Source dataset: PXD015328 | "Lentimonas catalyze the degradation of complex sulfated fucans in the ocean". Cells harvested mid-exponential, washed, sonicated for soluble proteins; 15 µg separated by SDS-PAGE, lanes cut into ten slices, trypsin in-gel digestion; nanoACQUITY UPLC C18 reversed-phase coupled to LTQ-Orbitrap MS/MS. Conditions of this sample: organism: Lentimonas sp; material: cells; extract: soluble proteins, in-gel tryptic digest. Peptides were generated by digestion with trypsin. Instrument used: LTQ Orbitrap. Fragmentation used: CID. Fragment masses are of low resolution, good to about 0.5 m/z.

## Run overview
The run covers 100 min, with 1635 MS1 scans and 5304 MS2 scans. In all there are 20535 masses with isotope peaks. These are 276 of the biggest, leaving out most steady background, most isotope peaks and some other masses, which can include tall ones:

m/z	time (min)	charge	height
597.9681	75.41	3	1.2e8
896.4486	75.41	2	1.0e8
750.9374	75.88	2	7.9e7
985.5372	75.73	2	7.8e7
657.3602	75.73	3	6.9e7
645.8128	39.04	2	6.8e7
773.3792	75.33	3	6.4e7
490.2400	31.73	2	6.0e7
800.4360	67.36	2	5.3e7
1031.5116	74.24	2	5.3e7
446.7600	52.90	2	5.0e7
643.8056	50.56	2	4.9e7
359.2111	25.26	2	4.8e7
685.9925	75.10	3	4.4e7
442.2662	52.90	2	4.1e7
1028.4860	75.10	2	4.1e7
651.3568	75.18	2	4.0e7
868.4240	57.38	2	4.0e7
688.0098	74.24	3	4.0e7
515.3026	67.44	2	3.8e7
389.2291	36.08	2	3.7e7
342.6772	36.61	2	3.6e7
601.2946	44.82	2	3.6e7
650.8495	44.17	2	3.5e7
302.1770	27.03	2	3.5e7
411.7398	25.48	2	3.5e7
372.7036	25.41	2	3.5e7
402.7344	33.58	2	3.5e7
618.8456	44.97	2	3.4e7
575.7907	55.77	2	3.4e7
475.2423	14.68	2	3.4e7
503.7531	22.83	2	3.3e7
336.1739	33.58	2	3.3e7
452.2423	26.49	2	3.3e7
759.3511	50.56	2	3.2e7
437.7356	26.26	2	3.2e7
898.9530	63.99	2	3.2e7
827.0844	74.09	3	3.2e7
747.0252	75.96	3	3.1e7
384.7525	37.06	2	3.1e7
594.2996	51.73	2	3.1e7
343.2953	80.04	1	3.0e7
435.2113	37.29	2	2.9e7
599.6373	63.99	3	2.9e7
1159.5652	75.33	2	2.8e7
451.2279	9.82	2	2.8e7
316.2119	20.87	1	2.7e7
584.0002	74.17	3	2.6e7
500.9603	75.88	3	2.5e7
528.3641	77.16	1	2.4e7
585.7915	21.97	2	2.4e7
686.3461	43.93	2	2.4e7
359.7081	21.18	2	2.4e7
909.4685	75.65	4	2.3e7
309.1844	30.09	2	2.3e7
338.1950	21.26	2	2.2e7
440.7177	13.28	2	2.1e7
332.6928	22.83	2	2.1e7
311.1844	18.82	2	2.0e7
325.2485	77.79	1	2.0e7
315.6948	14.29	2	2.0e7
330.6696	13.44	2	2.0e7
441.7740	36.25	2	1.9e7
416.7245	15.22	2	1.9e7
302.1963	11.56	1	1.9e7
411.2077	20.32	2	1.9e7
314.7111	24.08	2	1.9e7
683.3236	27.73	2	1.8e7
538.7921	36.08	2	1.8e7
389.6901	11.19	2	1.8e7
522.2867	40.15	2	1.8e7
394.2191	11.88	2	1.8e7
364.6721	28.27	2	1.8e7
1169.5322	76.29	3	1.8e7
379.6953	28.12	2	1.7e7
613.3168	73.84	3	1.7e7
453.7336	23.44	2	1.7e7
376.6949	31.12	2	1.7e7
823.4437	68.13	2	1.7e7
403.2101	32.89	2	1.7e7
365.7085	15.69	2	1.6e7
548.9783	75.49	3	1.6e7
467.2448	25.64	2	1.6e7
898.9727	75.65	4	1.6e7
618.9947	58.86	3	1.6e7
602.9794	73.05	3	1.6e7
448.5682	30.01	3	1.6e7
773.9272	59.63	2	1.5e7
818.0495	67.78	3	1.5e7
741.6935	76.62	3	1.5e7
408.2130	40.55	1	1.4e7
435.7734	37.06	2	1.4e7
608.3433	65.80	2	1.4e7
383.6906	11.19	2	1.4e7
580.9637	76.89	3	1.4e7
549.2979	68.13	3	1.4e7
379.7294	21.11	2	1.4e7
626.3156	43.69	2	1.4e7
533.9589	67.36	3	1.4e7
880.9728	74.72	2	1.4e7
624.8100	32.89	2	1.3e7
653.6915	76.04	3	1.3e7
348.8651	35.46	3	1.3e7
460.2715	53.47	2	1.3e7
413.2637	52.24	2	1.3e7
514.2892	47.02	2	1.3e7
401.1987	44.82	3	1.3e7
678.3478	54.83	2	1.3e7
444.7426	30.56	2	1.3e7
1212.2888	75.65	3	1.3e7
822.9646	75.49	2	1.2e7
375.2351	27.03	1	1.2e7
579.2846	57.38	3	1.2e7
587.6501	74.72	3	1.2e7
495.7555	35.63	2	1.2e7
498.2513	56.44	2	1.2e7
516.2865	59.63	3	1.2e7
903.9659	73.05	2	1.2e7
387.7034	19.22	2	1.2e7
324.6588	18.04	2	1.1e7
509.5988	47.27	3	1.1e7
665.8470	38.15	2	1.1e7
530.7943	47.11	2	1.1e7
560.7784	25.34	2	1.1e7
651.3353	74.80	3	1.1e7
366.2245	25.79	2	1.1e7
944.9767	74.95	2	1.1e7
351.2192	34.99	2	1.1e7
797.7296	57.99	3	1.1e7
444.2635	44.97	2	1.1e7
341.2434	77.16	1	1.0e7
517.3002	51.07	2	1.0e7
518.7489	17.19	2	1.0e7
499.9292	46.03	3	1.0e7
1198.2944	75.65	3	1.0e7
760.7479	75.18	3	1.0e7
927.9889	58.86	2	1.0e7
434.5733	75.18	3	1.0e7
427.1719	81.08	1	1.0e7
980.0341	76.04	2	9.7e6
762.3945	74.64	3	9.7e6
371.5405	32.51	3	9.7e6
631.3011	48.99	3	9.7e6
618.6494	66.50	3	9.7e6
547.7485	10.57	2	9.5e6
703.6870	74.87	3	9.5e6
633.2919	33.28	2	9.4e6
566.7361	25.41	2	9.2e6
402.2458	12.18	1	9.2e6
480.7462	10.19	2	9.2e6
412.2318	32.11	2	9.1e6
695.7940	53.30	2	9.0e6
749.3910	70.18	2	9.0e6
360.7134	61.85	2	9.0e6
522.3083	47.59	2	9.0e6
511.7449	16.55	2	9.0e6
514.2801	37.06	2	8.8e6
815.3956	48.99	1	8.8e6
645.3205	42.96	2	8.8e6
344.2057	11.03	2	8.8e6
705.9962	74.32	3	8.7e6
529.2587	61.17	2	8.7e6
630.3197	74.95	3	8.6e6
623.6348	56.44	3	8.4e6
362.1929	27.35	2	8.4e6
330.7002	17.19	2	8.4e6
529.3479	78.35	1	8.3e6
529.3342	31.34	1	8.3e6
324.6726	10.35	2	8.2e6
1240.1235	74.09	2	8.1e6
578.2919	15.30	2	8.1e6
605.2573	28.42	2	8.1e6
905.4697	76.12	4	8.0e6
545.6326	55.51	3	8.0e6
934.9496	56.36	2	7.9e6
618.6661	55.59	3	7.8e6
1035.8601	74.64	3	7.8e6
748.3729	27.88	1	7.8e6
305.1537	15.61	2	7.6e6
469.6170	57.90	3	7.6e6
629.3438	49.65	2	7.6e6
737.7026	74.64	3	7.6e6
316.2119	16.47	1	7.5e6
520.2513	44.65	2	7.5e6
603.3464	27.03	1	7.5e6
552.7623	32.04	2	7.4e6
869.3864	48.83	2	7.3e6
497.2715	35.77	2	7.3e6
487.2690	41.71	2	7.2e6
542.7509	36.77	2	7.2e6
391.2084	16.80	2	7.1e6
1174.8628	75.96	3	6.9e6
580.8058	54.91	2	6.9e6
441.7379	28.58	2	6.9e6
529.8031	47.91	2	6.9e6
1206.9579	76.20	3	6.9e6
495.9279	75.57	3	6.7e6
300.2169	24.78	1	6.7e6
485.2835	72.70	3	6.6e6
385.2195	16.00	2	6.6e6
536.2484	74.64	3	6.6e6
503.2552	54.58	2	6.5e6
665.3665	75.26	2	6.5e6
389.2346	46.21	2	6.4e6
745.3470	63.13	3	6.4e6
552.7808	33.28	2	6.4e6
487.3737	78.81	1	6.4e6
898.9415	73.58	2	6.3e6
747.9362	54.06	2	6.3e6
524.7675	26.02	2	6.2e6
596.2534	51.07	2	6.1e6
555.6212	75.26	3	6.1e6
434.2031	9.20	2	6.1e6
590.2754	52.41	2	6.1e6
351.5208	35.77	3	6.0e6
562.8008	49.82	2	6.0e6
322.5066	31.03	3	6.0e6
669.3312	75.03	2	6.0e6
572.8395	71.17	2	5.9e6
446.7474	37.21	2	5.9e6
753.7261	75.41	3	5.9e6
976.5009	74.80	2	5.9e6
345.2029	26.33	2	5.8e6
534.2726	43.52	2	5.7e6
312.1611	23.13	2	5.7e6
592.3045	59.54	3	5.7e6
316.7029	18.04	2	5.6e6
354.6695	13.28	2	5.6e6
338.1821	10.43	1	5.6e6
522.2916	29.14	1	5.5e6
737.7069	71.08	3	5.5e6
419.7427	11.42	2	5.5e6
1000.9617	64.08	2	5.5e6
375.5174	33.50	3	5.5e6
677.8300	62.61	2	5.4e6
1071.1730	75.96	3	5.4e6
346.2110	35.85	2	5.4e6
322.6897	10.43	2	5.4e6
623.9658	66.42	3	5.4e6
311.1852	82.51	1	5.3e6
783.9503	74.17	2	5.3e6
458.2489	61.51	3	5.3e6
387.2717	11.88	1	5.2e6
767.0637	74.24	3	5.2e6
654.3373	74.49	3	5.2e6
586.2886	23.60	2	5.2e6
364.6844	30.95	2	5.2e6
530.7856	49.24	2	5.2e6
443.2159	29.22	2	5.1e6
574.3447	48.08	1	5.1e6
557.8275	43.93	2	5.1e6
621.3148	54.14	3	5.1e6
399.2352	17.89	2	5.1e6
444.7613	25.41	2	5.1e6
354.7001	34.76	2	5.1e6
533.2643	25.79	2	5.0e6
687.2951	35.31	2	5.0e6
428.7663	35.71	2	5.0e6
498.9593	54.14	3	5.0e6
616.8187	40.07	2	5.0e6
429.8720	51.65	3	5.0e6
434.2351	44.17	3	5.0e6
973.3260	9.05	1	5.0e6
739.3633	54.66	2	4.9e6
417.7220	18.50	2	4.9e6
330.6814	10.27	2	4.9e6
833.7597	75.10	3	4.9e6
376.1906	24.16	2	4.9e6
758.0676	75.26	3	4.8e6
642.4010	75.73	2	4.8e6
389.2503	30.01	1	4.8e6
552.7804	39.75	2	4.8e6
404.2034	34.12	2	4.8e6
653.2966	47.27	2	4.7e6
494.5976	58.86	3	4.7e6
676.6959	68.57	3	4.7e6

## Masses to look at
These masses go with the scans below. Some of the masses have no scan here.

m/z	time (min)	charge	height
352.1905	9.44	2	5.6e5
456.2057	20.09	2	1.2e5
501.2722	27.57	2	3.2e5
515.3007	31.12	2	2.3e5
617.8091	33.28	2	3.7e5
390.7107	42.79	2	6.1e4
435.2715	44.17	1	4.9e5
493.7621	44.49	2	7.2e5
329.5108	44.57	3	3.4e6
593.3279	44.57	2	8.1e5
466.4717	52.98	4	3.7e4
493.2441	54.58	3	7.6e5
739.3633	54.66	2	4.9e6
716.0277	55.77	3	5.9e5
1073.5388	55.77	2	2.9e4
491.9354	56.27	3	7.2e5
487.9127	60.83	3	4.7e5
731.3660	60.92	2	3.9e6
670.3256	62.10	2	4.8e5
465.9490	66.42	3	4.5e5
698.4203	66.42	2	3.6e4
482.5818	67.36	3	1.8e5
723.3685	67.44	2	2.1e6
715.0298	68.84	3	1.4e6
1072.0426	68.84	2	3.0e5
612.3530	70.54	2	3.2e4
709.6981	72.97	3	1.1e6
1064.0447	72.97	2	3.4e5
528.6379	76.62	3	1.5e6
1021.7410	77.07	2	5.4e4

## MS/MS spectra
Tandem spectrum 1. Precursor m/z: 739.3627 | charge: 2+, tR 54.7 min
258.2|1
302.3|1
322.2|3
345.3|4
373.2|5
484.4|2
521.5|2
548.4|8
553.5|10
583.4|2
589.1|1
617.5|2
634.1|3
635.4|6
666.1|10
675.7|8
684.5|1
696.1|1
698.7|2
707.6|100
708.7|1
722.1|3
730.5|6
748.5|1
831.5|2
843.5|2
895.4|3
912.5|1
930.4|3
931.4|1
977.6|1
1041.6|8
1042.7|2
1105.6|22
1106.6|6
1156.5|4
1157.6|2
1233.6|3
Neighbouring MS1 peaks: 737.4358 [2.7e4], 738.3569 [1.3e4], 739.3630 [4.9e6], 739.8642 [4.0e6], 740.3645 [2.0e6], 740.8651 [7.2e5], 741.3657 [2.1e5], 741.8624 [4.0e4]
Fragment assignments: 322.2 [y2 +M(+15.99)R] | 548.4 [y4 +PE] | 635.4 [y5 +S] | 895.4 [y7 +M(+15.99)L] | 1105.6 [y9 +PI] | 553.5 [y9++] | 1233.6 [y11 +GA] | 666.1 [y12++ +P] | 373.2 [b4] | 583.4 [b6 +PI] | 843.5 [b8 +M(+15.99)L] | 930.4 [b9 +S] | 1156.5 [b11 +PE] | 345.3 [a4] | 931.4 [b9 iso1] | 1106.6 [y9 iso1] | 1157.6 [b11 iso1]
Ranked matches:
#1 FPGAPIM(+15.99)LSPEM(+15.99)R [very strong, 99%]

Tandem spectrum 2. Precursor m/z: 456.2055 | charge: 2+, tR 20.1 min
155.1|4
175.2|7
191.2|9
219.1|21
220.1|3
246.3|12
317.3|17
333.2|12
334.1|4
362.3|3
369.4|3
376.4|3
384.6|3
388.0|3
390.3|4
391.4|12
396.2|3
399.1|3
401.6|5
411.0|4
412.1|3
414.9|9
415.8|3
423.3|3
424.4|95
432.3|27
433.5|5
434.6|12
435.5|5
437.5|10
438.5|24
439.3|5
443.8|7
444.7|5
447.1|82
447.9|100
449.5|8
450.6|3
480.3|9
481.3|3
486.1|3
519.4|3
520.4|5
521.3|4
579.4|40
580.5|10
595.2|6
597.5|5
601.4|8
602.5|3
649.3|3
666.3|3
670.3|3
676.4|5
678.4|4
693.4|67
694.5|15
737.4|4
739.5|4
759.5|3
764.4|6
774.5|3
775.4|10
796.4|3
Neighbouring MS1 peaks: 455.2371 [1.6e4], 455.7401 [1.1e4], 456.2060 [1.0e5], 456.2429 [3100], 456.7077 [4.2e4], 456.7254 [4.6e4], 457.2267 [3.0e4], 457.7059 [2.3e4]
Fragment assignments: 175.2 [y1 +R] | 246.3 [y2 +A] | 317.3 [y3 +A] | 432.3 [y4 +D] | 579.4 [y5 +F] | 693.4 [y6 +N] | 764.4 [y7 +A] | 219.1 [b2 +M(+15.99)A] | 333.2 [b3 +N] | 480.3 [b4 +F] | 595.2 [b5 +D] | 666.3 [b6 +A] | 737.4 [b7 +A] | 676.4 [y6-NH3] | 649.3 [b6-NH3] | 191.2 [a2] | 447.1 [parent-H2O++] | 433.5 [y4 iso1] | 481.3 [b4 iso1] | 580.5 [y5 iso1] | 694.5 [y6 iso1]
Ranked matches:
#1 M(+15.99)ANFDAAR [very strong, 99%]

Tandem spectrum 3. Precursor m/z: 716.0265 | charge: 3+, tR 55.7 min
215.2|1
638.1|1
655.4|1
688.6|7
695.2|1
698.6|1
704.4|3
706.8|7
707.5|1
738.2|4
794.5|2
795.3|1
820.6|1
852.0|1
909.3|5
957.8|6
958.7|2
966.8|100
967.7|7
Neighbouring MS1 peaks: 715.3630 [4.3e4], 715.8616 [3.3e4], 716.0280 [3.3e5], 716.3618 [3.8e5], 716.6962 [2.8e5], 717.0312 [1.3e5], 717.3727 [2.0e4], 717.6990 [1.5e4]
Fragment assignments: 688.6 [y13++] | 738.2 [y14++ +V] | 909.3 [y17++ +NDL] | 966.8 [y18++ +D]
Ranked matches:
#1 TIDNDLVTTDHTPGYGSVIK [strong, 90%]

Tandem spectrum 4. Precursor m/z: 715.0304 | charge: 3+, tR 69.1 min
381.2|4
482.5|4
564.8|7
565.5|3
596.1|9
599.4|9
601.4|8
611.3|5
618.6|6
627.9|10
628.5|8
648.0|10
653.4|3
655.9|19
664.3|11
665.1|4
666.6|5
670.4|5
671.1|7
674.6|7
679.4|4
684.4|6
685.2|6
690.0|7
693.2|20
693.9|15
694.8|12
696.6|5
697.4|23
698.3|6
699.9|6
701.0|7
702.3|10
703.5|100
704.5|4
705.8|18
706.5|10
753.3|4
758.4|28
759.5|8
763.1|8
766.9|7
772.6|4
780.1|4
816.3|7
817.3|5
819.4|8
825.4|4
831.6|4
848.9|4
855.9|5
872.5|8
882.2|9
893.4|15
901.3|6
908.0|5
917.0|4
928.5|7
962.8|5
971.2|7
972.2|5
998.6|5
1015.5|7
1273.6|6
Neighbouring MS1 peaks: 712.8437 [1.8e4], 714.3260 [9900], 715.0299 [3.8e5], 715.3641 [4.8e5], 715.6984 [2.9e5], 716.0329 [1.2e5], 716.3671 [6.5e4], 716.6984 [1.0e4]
Fragment assignments: 381.2 [y3 +SFK] | 611.3 [y5 +ET] | 758.4 [y6 +F] | 928.5 [y8 +GI] | 664.3 [y12++] | 601.4 [b6] | 702.3 [b7 +T] | 816.3 [b8 +N] | 564.8 [b11++ +PNT] | 693.2 [b14++ +SGI] | 766.9 [b15++ +F] | 882.2 [b17++ +ET] | 763.1 [y14-H2O++] | 599.4 [b12-H2O++] | 627.9 [b13-H2O++] | 759.5 [y6 iso1]
Ranked matches:
#1 IAGVM(+15.99)ITNPNTSGIFETSFK [strong, 90%]

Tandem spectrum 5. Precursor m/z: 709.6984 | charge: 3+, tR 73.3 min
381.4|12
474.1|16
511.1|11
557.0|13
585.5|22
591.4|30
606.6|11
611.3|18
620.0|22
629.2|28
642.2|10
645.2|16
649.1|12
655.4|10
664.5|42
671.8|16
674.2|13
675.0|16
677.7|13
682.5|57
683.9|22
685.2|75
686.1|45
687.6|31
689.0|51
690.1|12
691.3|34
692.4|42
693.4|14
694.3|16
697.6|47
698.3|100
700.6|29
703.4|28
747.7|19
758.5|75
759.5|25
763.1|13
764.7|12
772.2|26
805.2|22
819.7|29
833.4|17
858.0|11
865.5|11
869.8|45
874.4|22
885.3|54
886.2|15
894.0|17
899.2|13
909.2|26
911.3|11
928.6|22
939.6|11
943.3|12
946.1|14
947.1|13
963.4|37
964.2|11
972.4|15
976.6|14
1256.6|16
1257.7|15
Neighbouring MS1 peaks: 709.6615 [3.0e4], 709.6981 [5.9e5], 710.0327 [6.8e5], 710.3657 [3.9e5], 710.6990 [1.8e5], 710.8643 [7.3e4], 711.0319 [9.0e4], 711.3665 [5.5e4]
Against scan 4, this peptide measures about 16.00 Da lighter. The peaks in common include scan 4's y3, y5, y6, y8 and y12++. Shifted by that mass, divided by the ion's charge: that scan's b6 to 585.5, b11++ to 557.0, b14++ to 685.2.
Fragment assignments: 381.4 [y3 +SFK] | 611.3 [y5 +ET] | 758.5 [y6 +F] | 928.6 [y8 +GI] | 664.5 [y12++] | 772.2 [y14++ +TN] | 894.0 [y16++ +MI] | 972.4 [y18++ +GV] | 585.5 [b6] | 557.0 [b11++] | 1256.6 [b13 +SG] | 629.2 [b13++] | 685.2 [b14++ +I] | 591.4 [b12-H2O++] | 759.5 [y6 iso1] | 1257.7 [b13 iso1]
Ranked matches:
#1 IAGVMITNPNTSGIFETSFK [very strong, 99%]

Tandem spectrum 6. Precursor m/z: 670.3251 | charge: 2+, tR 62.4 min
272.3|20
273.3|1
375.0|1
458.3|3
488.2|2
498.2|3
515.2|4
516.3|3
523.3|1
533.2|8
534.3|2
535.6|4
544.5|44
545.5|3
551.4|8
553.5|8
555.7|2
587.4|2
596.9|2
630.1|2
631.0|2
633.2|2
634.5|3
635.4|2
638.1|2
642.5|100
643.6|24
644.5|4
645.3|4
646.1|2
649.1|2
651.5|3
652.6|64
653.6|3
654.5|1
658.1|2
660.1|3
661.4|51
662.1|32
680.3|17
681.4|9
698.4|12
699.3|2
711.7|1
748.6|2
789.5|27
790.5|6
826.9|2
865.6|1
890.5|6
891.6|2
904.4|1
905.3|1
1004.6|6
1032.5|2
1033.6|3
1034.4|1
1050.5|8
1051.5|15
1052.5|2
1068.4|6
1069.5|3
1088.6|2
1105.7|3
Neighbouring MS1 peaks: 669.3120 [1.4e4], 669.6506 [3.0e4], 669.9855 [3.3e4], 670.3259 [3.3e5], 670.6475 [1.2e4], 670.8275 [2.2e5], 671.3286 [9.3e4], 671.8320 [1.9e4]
Fragment assignments: 272.3 [y2 +PR] | 458.3 [y3 +W] | 642.5 [y5 +PS] | 789.5 [y6 +F] | 890.5 [y7 +T] | 1004.6 [y8 +N] | 1105.7 [y9 +T] | 553.5 [y9++] | 551.4 [b5] | 698.4 [b6 +F] | 544.5 [y9-H2O++] | 680.3 [b6-H2O] | 1050.5 [b9-H2O] | 1051.5 [b9-NH3] | 661.4 [parent-H2O++] | 643.6 [y5 iso1] | 699.3 [b6 iso1] | 790.5 [y6 iso1] | 891.6 [y7 iso1] | 1052.5 [b9-NH3 iso1]
Ranked matches:
#1 FSTNTFPSWPR [very strong, 99%]

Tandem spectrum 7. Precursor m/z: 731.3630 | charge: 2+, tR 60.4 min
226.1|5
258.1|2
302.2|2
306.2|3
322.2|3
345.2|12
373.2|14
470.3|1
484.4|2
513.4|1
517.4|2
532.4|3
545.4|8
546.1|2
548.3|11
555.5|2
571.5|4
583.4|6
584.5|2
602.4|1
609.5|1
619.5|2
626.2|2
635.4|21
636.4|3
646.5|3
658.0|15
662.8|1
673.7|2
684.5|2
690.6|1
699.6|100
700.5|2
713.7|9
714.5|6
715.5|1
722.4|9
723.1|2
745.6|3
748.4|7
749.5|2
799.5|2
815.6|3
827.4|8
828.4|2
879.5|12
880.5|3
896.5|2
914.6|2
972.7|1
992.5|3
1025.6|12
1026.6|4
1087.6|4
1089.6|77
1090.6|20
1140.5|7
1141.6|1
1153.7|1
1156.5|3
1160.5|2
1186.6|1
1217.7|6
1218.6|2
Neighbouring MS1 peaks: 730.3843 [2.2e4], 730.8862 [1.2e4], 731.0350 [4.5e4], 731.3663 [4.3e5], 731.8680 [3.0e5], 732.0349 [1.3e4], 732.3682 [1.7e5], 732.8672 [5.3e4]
Compared with scan 1, the neutral mass is about 16.00 Da lighter. Shared peaks include that scan's b4, b6, y2, y4 and y5. Moved by the same mass: scan 1's b8 to 827.4, b9 to 914.6, b11 to 1140.5, y7 to 879.5, y9 to 1089.6.
Fragment assignments: 322.2 [y2 +M(+15.99)R] | 548.3 [y4 +PE] | 635.4 [y5 +S] | 748.4 [y6 +L] | 879.5 [y7 +M] | 992.5 [y8 +I] | 1089.6 [y9 +P] | 545.4 [y9++] | 1217.7 [y11 +GA] | 658.0 [y12++ +P] | 302.2 [b3 +FPG] | 373.2 [b4 +A] | 470.3 [b5 +P] | 583.4 [b6 +I] | 827.4 [b8 +ML] | 914.6 [b9 +S] | 1140.5 [b11 +PE] | 345.2 [a4] | 799.5 [a8] | 722.4 [parent-H2O++] | 584.5 [b6 iso1] | 636.4 [y5 iso1] | 749.5 [y6 iso1] | 828.4 [b8 iso1] | 880.5 [y7 iso1] | 1090.6 [y9 iso1] | 1141.6 [b11 iso1] | 1218.6 [y11 iso1]
Ranked matches:
#1 FPGAPIMLSPEM(+15.99)R [very strong, 98%]

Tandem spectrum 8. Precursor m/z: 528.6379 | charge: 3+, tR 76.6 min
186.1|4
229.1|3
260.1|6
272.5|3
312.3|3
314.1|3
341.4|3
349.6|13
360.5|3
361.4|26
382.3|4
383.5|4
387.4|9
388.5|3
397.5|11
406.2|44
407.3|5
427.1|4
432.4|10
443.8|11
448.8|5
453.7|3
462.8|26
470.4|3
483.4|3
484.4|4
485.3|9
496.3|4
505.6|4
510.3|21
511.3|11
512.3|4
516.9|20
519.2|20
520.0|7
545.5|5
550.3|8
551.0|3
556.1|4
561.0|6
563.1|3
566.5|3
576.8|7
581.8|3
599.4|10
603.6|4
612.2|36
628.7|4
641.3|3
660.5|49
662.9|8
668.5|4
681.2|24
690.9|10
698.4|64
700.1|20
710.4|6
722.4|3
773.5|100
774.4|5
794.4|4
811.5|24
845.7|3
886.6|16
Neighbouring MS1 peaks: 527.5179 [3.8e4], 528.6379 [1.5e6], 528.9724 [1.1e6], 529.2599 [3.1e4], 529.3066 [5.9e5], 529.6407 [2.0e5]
Fragment assignments: 361.4 [y3 +TLK] | 432.4 [y4 +A] | 545.5 [y5 +I] | 660.5 [y6 +D] | 773.5 [y7 +L] | 387.4 [y7++] | 886.6 [y8 +L] | 443.8 [y8++] | 550.3 [y10++ +NV] | 700.1 [y13++ +N(+0.98)AL] | 186.1 [b2 +GQ] | 485.3 [b5 +N(+0.98)AL] | 599.4 [b6 +N] | 698.4 [b7 +V] | 349.6 [b7++] | 811.5 [b8 +L] | 406.2 [b8++] | 462.8 [b9++ +L] | 612.2 [b12++ +DIA] | 662.9 [b13++ +T] | 690.9 [y13-H2O++] | 397.5 [b8-H2O++] | 774.4 [y7 iso1]
Ranked matches:
#1 GQN(+0.98)ALNVLLDIATLK [strong, 90%]

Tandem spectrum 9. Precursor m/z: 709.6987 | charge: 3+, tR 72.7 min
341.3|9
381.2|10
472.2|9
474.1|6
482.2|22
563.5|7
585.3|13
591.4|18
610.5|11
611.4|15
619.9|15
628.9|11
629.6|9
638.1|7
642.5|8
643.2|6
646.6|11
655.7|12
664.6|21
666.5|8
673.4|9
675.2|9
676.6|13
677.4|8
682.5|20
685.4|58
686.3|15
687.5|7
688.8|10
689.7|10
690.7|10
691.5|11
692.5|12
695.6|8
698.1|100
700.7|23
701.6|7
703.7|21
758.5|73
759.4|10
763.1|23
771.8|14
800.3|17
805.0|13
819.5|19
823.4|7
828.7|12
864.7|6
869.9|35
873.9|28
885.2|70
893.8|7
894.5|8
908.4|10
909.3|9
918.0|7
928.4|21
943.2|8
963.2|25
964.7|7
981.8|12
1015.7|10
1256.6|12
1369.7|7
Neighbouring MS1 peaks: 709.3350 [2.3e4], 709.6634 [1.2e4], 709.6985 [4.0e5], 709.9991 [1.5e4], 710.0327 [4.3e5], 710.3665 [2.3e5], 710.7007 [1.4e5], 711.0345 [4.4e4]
The same precursor as scan 5. Shared peaks include that scan's b13++, b14++, y3, y5, y8, y12++, y14++ and y16++.
Fragment assignments: 381.2 [y3 +SFK] | 482.2 [y4 +T] | 611.4 [y5 +E] | 928.4 [y8 +GIF] | 664.6 [y12++] | 771.8 [y14++ +TN] | 828.7 [y15++ +I] | 893.8 [y16++ +M] | 341.3 [b4] | 472.2 [b5 +M] | 585.3 [b6 +I] | 800.3 [b8 +TN] | 1256.6 [b13] | 628.9 [b13++] | 1369.7 [b14 +I] | 685.4 [b14++] | 823.4 [b16++ +FE] | 873.9 [b17++ +T] | 819.5 [y15-H2O++] | 885.2 [y16-H2O++] | 591.4 [b12-H2O++] | 619.9 [b13-H2O++] | 908.4 [b18-H2O++] | 758.5 [y6 or b15++] | 703.7 [parent-H2O+++]
Ranked matches:
#1 IAGVMITNPNTSGIFETSFK [very strong, 99%]

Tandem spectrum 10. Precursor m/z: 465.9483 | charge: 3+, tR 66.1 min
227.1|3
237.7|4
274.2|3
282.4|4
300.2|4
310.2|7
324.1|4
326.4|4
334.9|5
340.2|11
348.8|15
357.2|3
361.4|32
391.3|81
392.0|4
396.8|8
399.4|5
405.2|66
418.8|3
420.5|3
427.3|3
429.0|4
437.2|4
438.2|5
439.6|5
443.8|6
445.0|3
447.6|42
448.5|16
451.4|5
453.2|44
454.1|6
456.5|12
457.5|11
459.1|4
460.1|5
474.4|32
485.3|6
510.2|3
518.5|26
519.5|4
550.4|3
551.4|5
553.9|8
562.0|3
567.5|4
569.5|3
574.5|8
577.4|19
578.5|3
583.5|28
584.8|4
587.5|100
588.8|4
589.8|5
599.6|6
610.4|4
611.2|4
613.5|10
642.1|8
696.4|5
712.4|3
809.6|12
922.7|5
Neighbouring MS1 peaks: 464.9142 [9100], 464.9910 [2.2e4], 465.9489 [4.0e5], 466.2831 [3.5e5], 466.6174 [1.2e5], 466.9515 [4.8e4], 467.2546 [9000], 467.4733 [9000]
Fragment assignments: 274.2 [y2 +VR] | 361.4 [y3 +S] | 474.4 [y4 +L] | 587.5 [y5 +L] | 399.4 [y7++ +PL] | 456.5 [y8++ +N] | 613.5 [y11++ +ADK] | 642.1 [y12++ +G] | 357.2 [b4] | 485.3 [b5 +K] | 696.4 [b7 +NP] | 348.8 [b7++] | 809.6 [b8 +L] | 405.2 [b8++] | 922.7 [b9 +L] | 518.5 [b10++ +L] | 562.0 [b11++ +S]
Ranked matches:
#1 LGADKNPLLLSVR [very strong, 99%]

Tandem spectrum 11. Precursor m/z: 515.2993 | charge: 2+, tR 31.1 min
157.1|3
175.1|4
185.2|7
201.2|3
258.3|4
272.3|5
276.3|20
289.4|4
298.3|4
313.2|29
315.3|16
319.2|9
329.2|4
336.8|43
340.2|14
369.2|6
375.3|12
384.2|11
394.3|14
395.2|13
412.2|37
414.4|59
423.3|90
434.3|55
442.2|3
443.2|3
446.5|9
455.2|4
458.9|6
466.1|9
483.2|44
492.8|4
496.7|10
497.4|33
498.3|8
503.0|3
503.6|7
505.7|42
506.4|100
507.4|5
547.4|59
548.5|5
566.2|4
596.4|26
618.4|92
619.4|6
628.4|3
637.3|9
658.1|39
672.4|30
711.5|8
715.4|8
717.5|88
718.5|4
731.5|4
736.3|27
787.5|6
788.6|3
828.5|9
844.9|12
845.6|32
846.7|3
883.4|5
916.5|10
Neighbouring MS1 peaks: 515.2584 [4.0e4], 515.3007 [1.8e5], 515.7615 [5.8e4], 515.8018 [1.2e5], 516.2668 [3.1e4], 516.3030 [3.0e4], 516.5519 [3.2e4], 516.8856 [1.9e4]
Fragment assignments: 319.2 [y3 +TAK] | 434.3 [y4 +D] | 547.4 [y5 +I] | 618.4 [y6 +A] | 717.5 [y7 +V] | 845.6 [y8 +Q] | 423.3 [y8++] | 916.5 [y9 +A] | 458.9 [y9++] | 185.2 [b2 +IA] | 313.2 [b3 +Q] | 412.2 [b4 +V] | 483.2 [b5 +A] | 596.4 [b6 +I] | 711.5 [b7 +D] | 883.4 [b9 +TA] | 201.2 [y2-NH3] | 828.5 [y8-NH3] | 394.3 [b4-H2O] | 384.2 [a4] | 506.4 [parent-H2O++] | 548.5 [y5 iso1] | 619.4 [y6 iso1] | 718.5 [y7 iso1] | 846.7 [y8 iso1]
Ranked matches:
#1 IAQVAIDTAK [very strong, 99%]

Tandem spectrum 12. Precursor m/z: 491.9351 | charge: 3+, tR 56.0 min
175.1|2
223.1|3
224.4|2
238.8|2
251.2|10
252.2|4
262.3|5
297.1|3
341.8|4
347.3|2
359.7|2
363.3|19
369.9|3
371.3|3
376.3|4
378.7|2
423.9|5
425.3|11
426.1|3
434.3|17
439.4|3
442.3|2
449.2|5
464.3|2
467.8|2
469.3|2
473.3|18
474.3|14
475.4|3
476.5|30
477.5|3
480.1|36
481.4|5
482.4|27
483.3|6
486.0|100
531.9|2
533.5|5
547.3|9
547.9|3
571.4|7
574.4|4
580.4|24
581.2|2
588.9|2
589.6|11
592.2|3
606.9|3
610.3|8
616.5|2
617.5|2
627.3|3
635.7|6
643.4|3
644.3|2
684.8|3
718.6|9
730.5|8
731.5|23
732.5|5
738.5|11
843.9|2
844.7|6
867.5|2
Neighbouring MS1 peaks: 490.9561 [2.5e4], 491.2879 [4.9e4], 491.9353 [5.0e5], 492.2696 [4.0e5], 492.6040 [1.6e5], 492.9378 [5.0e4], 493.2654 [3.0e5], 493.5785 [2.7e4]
Fragment assignments: 262.3 [y2 +SR] | 363.3 [y3 +T] | 476.5 [y4 +L] | 589.6 [y5 +I] | 718.6 [y6 +E] | 531.9 [y9++ +SEK] | 580.4 [y10++ +P] | 481.4 [b5-H2O] | 482.4 [b5-NH3] | 610.3 [b6-H2O] | 738.5 [b7-H2O] | 434.3 [b12+++ or b8-H2O++] | 486.0 [parent-H2O+++] | 477.5 [y4 iso1] | 483.3 [b5-NH3 iso1]
Ranked matches:
#1 EGKPSEKEILTSR [very strong, 99%]

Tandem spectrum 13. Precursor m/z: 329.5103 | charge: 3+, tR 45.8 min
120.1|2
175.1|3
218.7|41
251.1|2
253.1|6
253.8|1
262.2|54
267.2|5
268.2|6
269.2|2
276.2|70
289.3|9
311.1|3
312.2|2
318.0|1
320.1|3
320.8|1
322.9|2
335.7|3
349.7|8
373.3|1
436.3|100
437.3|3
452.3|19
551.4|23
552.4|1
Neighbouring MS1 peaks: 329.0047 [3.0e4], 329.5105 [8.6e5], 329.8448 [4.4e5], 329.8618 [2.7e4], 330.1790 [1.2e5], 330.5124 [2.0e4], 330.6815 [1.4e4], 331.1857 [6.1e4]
Fragment assignments: 175.1 [y1 +R] | 289.3 [y2 +N] | 436.3 [y3 +F] | 218.7 [y3++] | 268.2 [y4++ +V] | 452.3 [b5] | 551.4 [b6 +V] | 349.7 [b7++ +F] | 267.2 [b6-H2O++] | 276.2 [b6++ or b3-H2O] | 120.1 [imm(F)] | 437.3 [y3 iso1] | 552.4 [b6 iso1]
Ranked matches:
#1 VHGSAVFNR [strong, 85%]

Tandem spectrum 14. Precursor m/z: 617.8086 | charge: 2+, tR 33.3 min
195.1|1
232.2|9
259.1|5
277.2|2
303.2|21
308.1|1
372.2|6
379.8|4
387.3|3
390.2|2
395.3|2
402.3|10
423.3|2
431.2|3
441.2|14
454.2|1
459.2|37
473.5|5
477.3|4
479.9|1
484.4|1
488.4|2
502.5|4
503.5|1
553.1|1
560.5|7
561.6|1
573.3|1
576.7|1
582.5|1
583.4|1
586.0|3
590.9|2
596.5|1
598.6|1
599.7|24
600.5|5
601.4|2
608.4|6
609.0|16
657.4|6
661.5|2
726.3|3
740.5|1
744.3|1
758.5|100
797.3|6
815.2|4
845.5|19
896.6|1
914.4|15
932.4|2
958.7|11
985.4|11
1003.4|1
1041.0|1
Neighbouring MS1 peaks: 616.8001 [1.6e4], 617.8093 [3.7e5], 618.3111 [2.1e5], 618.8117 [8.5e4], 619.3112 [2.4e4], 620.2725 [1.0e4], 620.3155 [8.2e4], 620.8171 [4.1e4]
Fragment assignments: 232.2 [y2 +GR] | 303.2 [y3 +A] | 402.3 [y4 +V] | 473.5 [y5 +A] | 560.5 [y6 +S] | 758.5 [y8 +PT] | 379.8 [y8++] | 845.5 [y9 +S] | 423.3 [y9++] | 958.7 [y10 +L] | 277.2 [b2 +EM(+15.99)] | 390.2 [b3 +L] | 477.3 [b4 +S] | 259.1 [b2-H2O] | 372.2 [b3-H2O] | 459.2 [b4-H2O] | 657.4 [b6-H2O] | 914.4 [b9-H2O] | 609.0 [parent-H2O++] | 561.6 [y6 iso1]
Ranked matches:
#1 EM(+15.99)LSPTSAVAGR [very strong, 99%]

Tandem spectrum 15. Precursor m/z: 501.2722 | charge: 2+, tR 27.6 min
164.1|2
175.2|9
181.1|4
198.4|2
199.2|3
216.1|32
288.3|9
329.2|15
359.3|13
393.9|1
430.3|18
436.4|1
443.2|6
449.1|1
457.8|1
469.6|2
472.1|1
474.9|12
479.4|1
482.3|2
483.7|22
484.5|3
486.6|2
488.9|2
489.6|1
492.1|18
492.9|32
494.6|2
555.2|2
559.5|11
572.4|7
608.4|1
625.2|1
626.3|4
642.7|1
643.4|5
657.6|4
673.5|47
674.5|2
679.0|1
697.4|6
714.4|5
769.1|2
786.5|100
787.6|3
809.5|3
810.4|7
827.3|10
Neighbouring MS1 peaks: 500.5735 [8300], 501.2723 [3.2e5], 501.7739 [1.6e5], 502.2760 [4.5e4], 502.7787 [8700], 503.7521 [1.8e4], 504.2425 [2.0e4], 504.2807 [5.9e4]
Fragment assignments: 175.2 [y1 +R] | 288.3 [y2 +I] | 359.3 [y3 +A] | 430.3 [y4 +A] | 559.5 [y5 +E] | 673.5 [y6 +N] | 786.5 [y7 +L] | 216.1 [b2 +SQ] | 329.2 [b3 +L] | 443.2 [b4 +N] | 572.4 [b5 +E] | 643.4 [b6 +A] | 714.4 [b7 +A] | 199.2 [b2-NH3] | 626.3 [b6-NH3] | 697.4 [b7-NH3] | 809.5 [b8-H2O] | 810.4 [b8-NH3] | 492.1 [parent-H2O++] | 674.5 [y6 iso1] | 787.6 [y7 iso1]
Ranked matches:
#1 SQLNEAAIR [very strong, 99%]

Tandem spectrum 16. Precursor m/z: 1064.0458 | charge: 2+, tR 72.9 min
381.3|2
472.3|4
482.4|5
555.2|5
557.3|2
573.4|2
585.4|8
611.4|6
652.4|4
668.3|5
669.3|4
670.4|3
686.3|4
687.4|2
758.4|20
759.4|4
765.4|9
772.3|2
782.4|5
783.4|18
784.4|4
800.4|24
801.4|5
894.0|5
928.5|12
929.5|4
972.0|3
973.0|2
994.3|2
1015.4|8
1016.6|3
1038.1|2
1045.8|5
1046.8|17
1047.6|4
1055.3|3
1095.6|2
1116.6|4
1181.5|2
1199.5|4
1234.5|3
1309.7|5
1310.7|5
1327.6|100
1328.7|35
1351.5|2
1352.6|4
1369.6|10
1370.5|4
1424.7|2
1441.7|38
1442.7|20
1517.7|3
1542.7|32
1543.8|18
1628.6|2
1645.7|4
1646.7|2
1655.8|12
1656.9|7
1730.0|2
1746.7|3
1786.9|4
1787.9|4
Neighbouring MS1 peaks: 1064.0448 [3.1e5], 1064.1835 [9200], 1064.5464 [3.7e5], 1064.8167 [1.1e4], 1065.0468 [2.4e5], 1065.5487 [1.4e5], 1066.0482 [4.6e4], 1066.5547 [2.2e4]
The same neutral mass as scan 9, in a different charge state and at about the same time. The peaks in common include scan 9's b6, b8, b14, y3, y4, y5, y8 and y16++.
Fragment assignments: 381.3 [y3 +SFK] | 482.4 [y4 +T] | 611.4 [y5 +E] | 758.4 [y6 +F] | 928.5 [y8 +GI] | 1015.4 [y9 +S] | 1116.6 [y10 +T] | 1327.6 [y12 +PN] | 1441.7 [y13 +N] | 1542.7 [y14 +T] | 1655.8 [y15 +I] | 1786.9 [y16 +M] | 894.0 [y16++] | 972.0 [y18++ +GV] | 472.3 [b5] | 585.4 [b6 +I] | 686.3 [b7 +T] | 800.4 [b8 +N] | 1199.5 [b12] | 1369.6 [b14 +GI] | 1746.7 [b17 +FET] | 1309.7 [y12-H2O] | 1424.7 [y13-NH3] | 668.3 [b7-H2O] | 782.4 [b8-H2O] | 783.4 [b8-NH3] | 1095.6 [b11-NH3] | 1352.6 [b14-NH3] | 557.3 [a6] | 687.4 [b7 iso1] | 759.4 [y6 iso1] | 784.4 [b8-NH3 iso1] | 801.4 [b8 iso1] | 929.5 [y8 iso1] | 1016.6 [y9 iso1] | 1310.7 [y12-H2O iso1] | 1328.7 [y12 iso1] | 1370.5 [b14 iso1] | 1442.7 [y13 iso1] | 1543.8 [y14 iso1] | 1656.9 [y15 iso1] | 1787.9 [y16 iso1]
Ranked matches:
#1 IAGVMITNPNTSGIFETSFK [very strong, 99%]

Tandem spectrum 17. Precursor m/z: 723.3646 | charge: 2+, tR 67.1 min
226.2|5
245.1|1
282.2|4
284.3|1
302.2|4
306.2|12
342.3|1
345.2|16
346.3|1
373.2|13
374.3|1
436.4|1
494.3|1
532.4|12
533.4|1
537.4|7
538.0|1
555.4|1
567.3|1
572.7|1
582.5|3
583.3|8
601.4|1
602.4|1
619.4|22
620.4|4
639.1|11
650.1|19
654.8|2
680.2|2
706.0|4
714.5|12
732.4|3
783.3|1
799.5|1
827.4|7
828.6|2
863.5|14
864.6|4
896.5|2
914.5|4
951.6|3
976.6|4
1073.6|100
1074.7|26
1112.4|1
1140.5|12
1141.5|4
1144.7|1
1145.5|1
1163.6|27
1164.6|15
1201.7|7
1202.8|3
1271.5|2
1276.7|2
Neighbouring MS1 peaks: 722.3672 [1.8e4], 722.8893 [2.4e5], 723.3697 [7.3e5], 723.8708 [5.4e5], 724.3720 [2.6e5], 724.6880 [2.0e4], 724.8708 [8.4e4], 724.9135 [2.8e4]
Relative to scan 7, this peptide measures about 16.00 Da lighter. Recurring here: that scan's b3, b4, b6, b8, b9 and b11. Shifted by that mass: scan 7's y2 to 306.2, y4 to 532.4, y5 to 619.4, y6 to 732.4, y7 to 863.5.
Fragment assignments: 306.2 [y2 +MR] | 532.4 [y4 +PE] | 619.4 [y5 +S] | 732.4 [y6 +L] | 863.5 [y7 +M] | 976.6 [y8 +I] | 1073.6 [y9 +P] | 537.4 [y9++] | 1201.7 [y11 +GA] | 650.1 [y12++ +P] | 302.2 [b3 +FPG] | 373.2 [b4 +A] | 583.3 [b6 +PI] | 827.4 [b8 +ML] | 914.5 [b9 +S] | 1140.5 [b11 +PE] | 896.5 [b9-H2O] | 345.2 [a4] | 374.3 [b4 iso1] | 533.4 [y4 iso1] | 620.4 [y5 iso1] | 828.6 [b8 iso1] | 864.6 [y7 iso1] | 1074.7 [y9 iso1] | 1141.5 [b11 iso1] | 1202.8 [y11 iso1]
Ranked matches:
#1 FPGAPIMLSPEMR [very strong, 99%]

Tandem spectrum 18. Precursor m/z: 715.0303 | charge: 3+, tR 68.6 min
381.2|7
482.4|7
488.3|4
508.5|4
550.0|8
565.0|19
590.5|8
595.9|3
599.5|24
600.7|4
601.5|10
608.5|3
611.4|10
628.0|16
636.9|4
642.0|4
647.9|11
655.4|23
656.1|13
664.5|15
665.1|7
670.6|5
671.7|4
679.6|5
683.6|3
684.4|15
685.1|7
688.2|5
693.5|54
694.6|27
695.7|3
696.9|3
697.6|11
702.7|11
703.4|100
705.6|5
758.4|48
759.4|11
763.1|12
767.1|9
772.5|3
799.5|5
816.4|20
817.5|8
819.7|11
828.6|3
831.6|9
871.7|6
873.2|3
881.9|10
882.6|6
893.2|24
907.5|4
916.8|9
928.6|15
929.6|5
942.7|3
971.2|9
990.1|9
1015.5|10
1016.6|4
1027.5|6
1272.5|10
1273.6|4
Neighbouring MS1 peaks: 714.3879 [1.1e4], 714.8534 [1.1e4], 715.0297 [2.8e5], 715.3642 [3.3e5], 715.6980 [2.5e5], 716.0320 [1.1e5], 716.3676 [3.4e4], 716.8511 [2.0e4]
The same precursor as scan 4. Recurring here: that scan's b14++, b15++, b17++, y3, y5, y6, y8 and y12++.
Fragment assignments: 381.2 [y3 +SFK] | 482.4 [y4 +T] | 611.4 [y5 +E] | 758.4 [y6 +F] | 871.7 [y7 +I] | 928.6 [y8 +G] | 1015.5 [y9 +S] | 508.5 [y9++] | 664.5 [y12++ +PNT] | 828.6 [y15++ +ITN] | 488.3 [b5] | 601.5 [b6 +I] | 702.7 [b7 +T] | 816.4 [b8 +N] | 1027.5 [b10 +PN] | 565.0 [b11++ +T] | 608.5 [b12++ +S] | 1272.5 [b13 +G] | 636.9 [b13++] | 693.5 [b14++ +I] | 767.1 [b15++ +F] | 831.6 [b16++ +E] | 881.9 [b17++ +T] | 655.4 [y12-H2O++] | 763.1 [y14-H2O++] | 893.2 [y16-H2O++] | 971.2 [y18-H2O++] | 799.5 [b8-NH3] | 599.5 [b12-H2O++] | 628.0 [b13-H2O++] | 916.8 [b18-H2O++] | 990.1 [b19-H2O++] | 684.4 [b7-H2O or b14-H2O++] | 759.4 [y6 iso1] | 817.5 [b8 iso1] | 929.6 [y8 iso1] | 1016.6 [y9 iso1] | 1273.6 [b13 iso1]
Ranked matches:
#1 IAGVM(+15.99)ITNPNTSGIFETSFK [very strong, 99%]

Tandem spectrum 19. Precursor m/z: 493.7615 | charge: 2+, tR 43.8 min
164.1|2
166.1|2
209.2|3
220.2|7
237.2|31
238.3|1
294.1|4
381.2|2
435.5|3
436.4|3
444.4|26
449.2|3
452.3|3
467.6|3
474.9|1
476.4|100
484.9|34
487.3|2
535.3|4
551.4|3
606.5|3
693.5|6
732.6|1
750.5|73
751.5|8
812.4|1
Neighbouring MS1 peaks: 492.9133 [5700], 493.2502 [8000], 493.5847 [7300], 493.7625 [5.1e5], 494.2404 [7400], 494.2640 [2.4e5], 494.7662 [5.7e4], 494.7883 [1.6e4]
Same neutral mass as scan 13, at another charge, but 2 min earlier. The peaks in common include that scan's b5, b6 and y3.
Fragment assignments: 436.4 [y3 +FNR] | 535.3 [y4 +V] | 606.5 [y5 +A] | 693.5 [y6 +S] | 750.5 [y7 +G] | 444.4 [y8++ +H] | 237.2 [b2 +VH] | 294.1 [b3 +G] | 381.2 [b4 +S] | 452.3 [b5 +A] | 551.4 [b6 +V] | 812.4 [b8 +FN] | 220.2 [b2-NH3] | 209.2 [a2] | 484.9 [parent-H2O++] | 751.5 [y7 iso1]
Ranked matches:
#1 VHGSAVFNR [very strong, 99%]

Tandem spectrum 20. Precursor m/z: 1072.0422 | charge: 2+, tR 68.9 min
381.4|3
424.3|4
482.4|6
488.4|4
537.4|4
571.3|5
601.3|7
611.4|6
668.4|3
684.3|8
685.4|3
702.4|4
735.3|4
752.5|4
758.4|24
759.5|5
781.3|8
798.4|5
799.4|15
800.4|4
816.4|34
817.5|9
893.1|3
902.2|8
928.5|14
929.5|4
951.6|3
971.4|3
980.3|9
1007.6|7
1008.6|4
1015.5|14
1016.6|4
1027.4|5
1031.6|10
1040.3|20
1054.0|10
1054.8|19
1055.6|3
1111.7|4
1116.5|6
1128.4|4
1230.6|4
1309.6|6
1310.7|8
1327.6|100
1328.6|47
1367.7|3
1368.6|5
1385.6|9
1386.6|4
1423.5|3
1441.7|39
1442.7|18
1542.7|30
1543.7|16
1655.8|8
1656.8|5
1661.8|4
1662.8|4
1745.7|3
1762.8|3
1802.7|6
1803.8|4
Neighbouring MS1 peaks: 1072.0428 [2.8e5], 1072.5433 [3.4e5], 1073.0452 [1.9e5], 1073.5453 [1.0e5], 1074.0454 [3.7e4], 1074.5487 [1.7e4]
The same neutral mass as scan 4, in a different charge state and at about the same time. Shared peaks include that scan's b6, b7, b8, y3, y5, y6 and y8.
Fragment assignments: 381.4 [y3 +SFK] | 482.4 [y4 +T] | 611.4 [y5 +E] | 758.4 [y6 +F] | 928.5 [y8 +GI] | 1015.5 [y9 +S] | 1116.5 [y10 +T] | 1230.6 [y11 +N] | 1327.6 [y12 +P] | 1441.7 [y13 +N] | 1542.7 [y14 +T] | 1655.8 [y15 +I] | 1802.7 [y16 +M(+15.99)] | 902.2 [y16++] | 951.6 [y17++ +V] | 980.3 [y18++ +G] | 488.4 [b5] | 601.3 [b6 +I] | 702.4 [b7 +T] | 816.4 [b8 +N] | 1027.4 [b10 +PN] | 1385.6 [b14] | 1661.8 [b16 +FE] | 1762.8 [b17 +T] | 1309.6 [y12-H2O] | 1310.7 [y12-NH3] | 684.3 [b7-H2O] | 798.4 [b8-H2O] | 799.4 [b8-NH3] | 1111.7 [b11-NH3] | 1367.7 [b14-H2O] | 1368.6 [b14-NH3] | 759.5 [y6 iso1] | 800.4 [b8-NH3 iso1] | 817.5 [b8 iso1] | 929.5 [y8 iso1] | 1016.6 [y9 iso1] | 1328.6 [y12 iso1] | 1386.6 [b14 iso1] | 1442.7 [y13 iso1] | 1543.7 [y14 iso1] | 1656.8 [y15 iso1] | 1662.8 [b16 iso1] | 1803.8 [y16 iso1]
Ranked matches:
#1 IAGVM(+15.99)ITNPNTSGIFETSFK [very strong, 99%]

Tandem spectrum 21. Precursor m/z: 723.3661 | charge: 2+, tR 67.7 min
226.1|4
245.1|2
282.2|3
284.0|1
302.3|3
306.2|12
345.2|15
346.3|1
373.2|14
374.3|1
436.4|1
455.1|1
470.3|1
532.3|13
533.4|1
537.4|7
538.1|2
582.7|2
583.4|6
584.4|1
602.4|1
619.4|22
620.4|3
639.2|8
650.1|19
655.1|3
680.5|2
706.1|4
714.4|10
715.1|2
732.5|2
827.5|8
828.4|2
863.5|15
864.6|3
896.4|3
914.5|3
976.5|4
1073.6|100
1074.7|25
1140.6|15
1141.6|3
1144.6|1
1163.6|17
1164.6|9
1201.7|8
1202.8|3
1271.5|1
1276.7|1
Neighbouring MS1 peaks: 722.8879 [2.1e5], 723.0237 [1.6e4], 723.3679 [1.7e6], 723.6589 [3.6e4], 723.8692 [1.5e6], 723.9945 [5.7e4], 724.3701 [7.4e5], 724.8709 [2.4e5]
The same precursor as scan 17. Recurring here: scan 17's y5, y6, y7, y8, y9, y9++, y11 and y12++.
Fragment assignments: 306.2 [y2 +MR] | 532.3 [y4 +PE] | 619.4 [y5 +S] | 732.5 [y6 +L] | 863.5 [y7 +M] | 976.5 [y8 +I] | 1073.6 [y9 +P] | 537.4 [y9++] | 1201.7 [y11 +GA] | 650.1 [y12++ +P] | 302.3 [b3 +FPG] | 373.2 [b4 +A] | 470.3 [b5 +P] | 583.4 [b6 +I] | 827.5 [b8 +ML] | 914.5 [b9 +S] | 1140.6 [b11 +PE] | 896.4 [b9-H2O] | 345.2 [a4] | 374.3 [b4 iso1] | 533.4 [y4 iso1] | 584.4 [b6 iso1] | 620.4 [y5 iso1] | 828.4 [b8 iso1] | 864.6 [y7 iso1] | 1074.7 [y9 iso1] | 1141.6 [b11 iso1] | 1202.8 [y11 iso1]
Ranked matches:
#1 FPGAPIMLSPEMR [very strong, 99%]

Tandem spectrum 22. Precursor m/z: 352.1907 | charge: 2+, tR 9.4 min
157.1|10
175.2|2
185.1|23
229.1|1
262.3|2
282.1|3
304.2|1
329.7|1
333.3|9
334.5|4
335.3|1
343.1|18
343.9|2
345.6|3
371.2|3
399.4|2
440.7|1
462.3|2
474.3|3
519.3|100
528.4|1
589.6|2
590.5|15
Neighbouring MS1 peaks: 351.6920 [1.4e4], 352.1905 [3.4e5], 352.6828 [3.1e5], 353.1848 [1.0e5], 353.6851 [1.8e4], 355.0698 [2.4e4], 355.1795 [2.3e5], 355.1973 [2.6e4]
Fragment assignments: 175.2 [y1 +R] | 262.3 [y2 +S] | 333.3 [y3 +A] | 462.3 [y4 +E] | 519.3 [y5 +G] | 590.5 [y6 +A] | 185.1 [b2 +IA] | 371.2 [b4 +GE] | 157.1 [a2 or y1-H2O] | 343.1 [parent-H2O++]
Ranked matches:
#1 IAGEASR [strong, 95%]

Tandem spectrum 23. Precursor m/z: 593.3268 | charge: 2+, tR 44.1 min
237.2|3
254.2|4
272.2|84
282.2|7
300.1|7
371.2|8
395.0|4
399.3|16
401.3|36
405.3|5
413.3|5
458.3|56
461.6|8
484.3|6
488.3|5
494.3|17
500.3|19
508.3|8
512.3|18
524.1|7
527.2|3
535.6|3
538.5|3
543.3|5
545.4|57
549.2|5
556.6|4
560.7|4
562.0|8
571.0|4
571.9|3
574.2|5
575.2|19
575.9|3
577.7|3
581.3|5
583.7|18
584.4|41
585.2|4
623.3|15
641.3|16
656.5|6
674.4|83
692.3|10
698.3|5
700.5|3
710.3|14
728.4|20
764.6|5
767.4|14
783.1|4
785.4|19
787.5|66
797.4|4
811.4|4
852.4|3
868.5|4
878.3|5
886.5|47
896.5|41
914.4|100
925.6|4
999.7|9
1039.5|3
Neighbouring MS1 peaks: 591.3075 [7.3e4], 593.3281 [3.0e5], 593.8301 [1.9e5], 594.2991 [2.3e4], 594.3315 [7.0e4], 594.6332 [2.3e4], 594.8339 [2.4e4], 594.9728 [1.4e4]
Fragment assignments: 401.3 [y3 +EPR] | 458.3 [y4 +G] | 545.4 [y5 +S] | 674.4 [y6 +E] | 787.5 [y7 +L] | 886.5 [y8 +V] | 999.7 [y9 +I] | 500.3 [y9++] | 300.1 [b3 +VSI] | 399.3 [b4 +V] | 512.3 [b5 +L] | 641.3 [b6 +E] | 728.4 [b7 +S] | 785.4 [b8 +G] | 914.4 [b9 +E] | 254.2 [y2-H2O] | 527.2 [y5-H2O] | 656.5 [y6-H2O] | 868.5 [y8-H2O] | 282.2 [b3-H2O] | 494.3 [b5-H2O] | 623.3 [b6-H2O] | 710.3 [b7-H2O] | 767.4 [b8-H2O] | 896.5 [b9-H2O] | 371.2 [a4] | 700.5 [a7] | 272.2 [y2 or a3] | 584.4 [parent-H2O++]
Ranked matches:
#1 VSIVLESGEPR [very strong, 99%]

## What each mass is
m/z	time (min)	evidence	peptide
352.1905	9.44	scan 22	IAGEASR
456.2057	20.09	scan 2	M(+15.99)ANFDAAR
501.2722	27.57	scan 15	SQLNEAAIR
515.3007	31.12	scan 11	IAQVAIDTAK
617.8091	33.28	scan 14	EM(+15.99)LSPTSAVAGR
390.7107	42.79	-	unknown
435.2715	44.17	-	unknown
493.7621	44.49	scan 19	VHGSAVFNR
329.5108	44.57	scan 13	VHGSAVFNR
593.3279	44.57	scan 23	VSIVLESGEPR
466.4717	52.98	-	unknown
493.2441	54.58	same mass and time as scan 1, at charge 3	FPGAPIM(+15.99)LSPEM(+15.99)R
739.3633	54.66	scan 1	FPGAPIM(+15.99)LSPEM(+15.99)R
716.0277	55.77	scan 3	TIDNDLVTTDHTPGYGSVIK
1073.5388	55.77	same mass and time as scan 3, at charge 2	TIDNDLVTTDHTPGYGSVIK
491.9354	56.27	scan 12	EGKPSEKEILTSR
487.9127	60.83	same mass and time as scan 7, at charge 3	FPGAPIMLSPEM(+15.99)R
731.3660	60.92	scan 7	FPGAPIMLSPEM(+15.99)R
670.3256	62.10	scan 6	FSTNTFPSWPR
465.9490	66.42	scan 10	LGADKNPLLLSVR
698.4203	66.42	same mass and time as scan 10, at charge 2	LGADKNPLLLSVR
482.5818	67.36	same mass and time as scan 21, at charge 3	FPGAPIMLSPEMR
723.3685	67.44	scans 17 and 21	FPGAPIMLSPEMR
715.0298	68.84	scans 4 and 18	IAGVM(+15.99)ITNPNTSGIFETSFK
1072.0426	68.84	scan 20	IAGVM(+15.99)ITNPNTSGIFETSFK
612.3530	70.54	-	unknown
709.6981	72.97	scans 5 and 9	IAGVMITNPNTSGIFETSFK
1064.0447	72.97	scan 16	IAGVMITNPNTSGIFETSFK
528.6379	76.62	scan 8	GQN(+0.98)ALNVLLDIATLK
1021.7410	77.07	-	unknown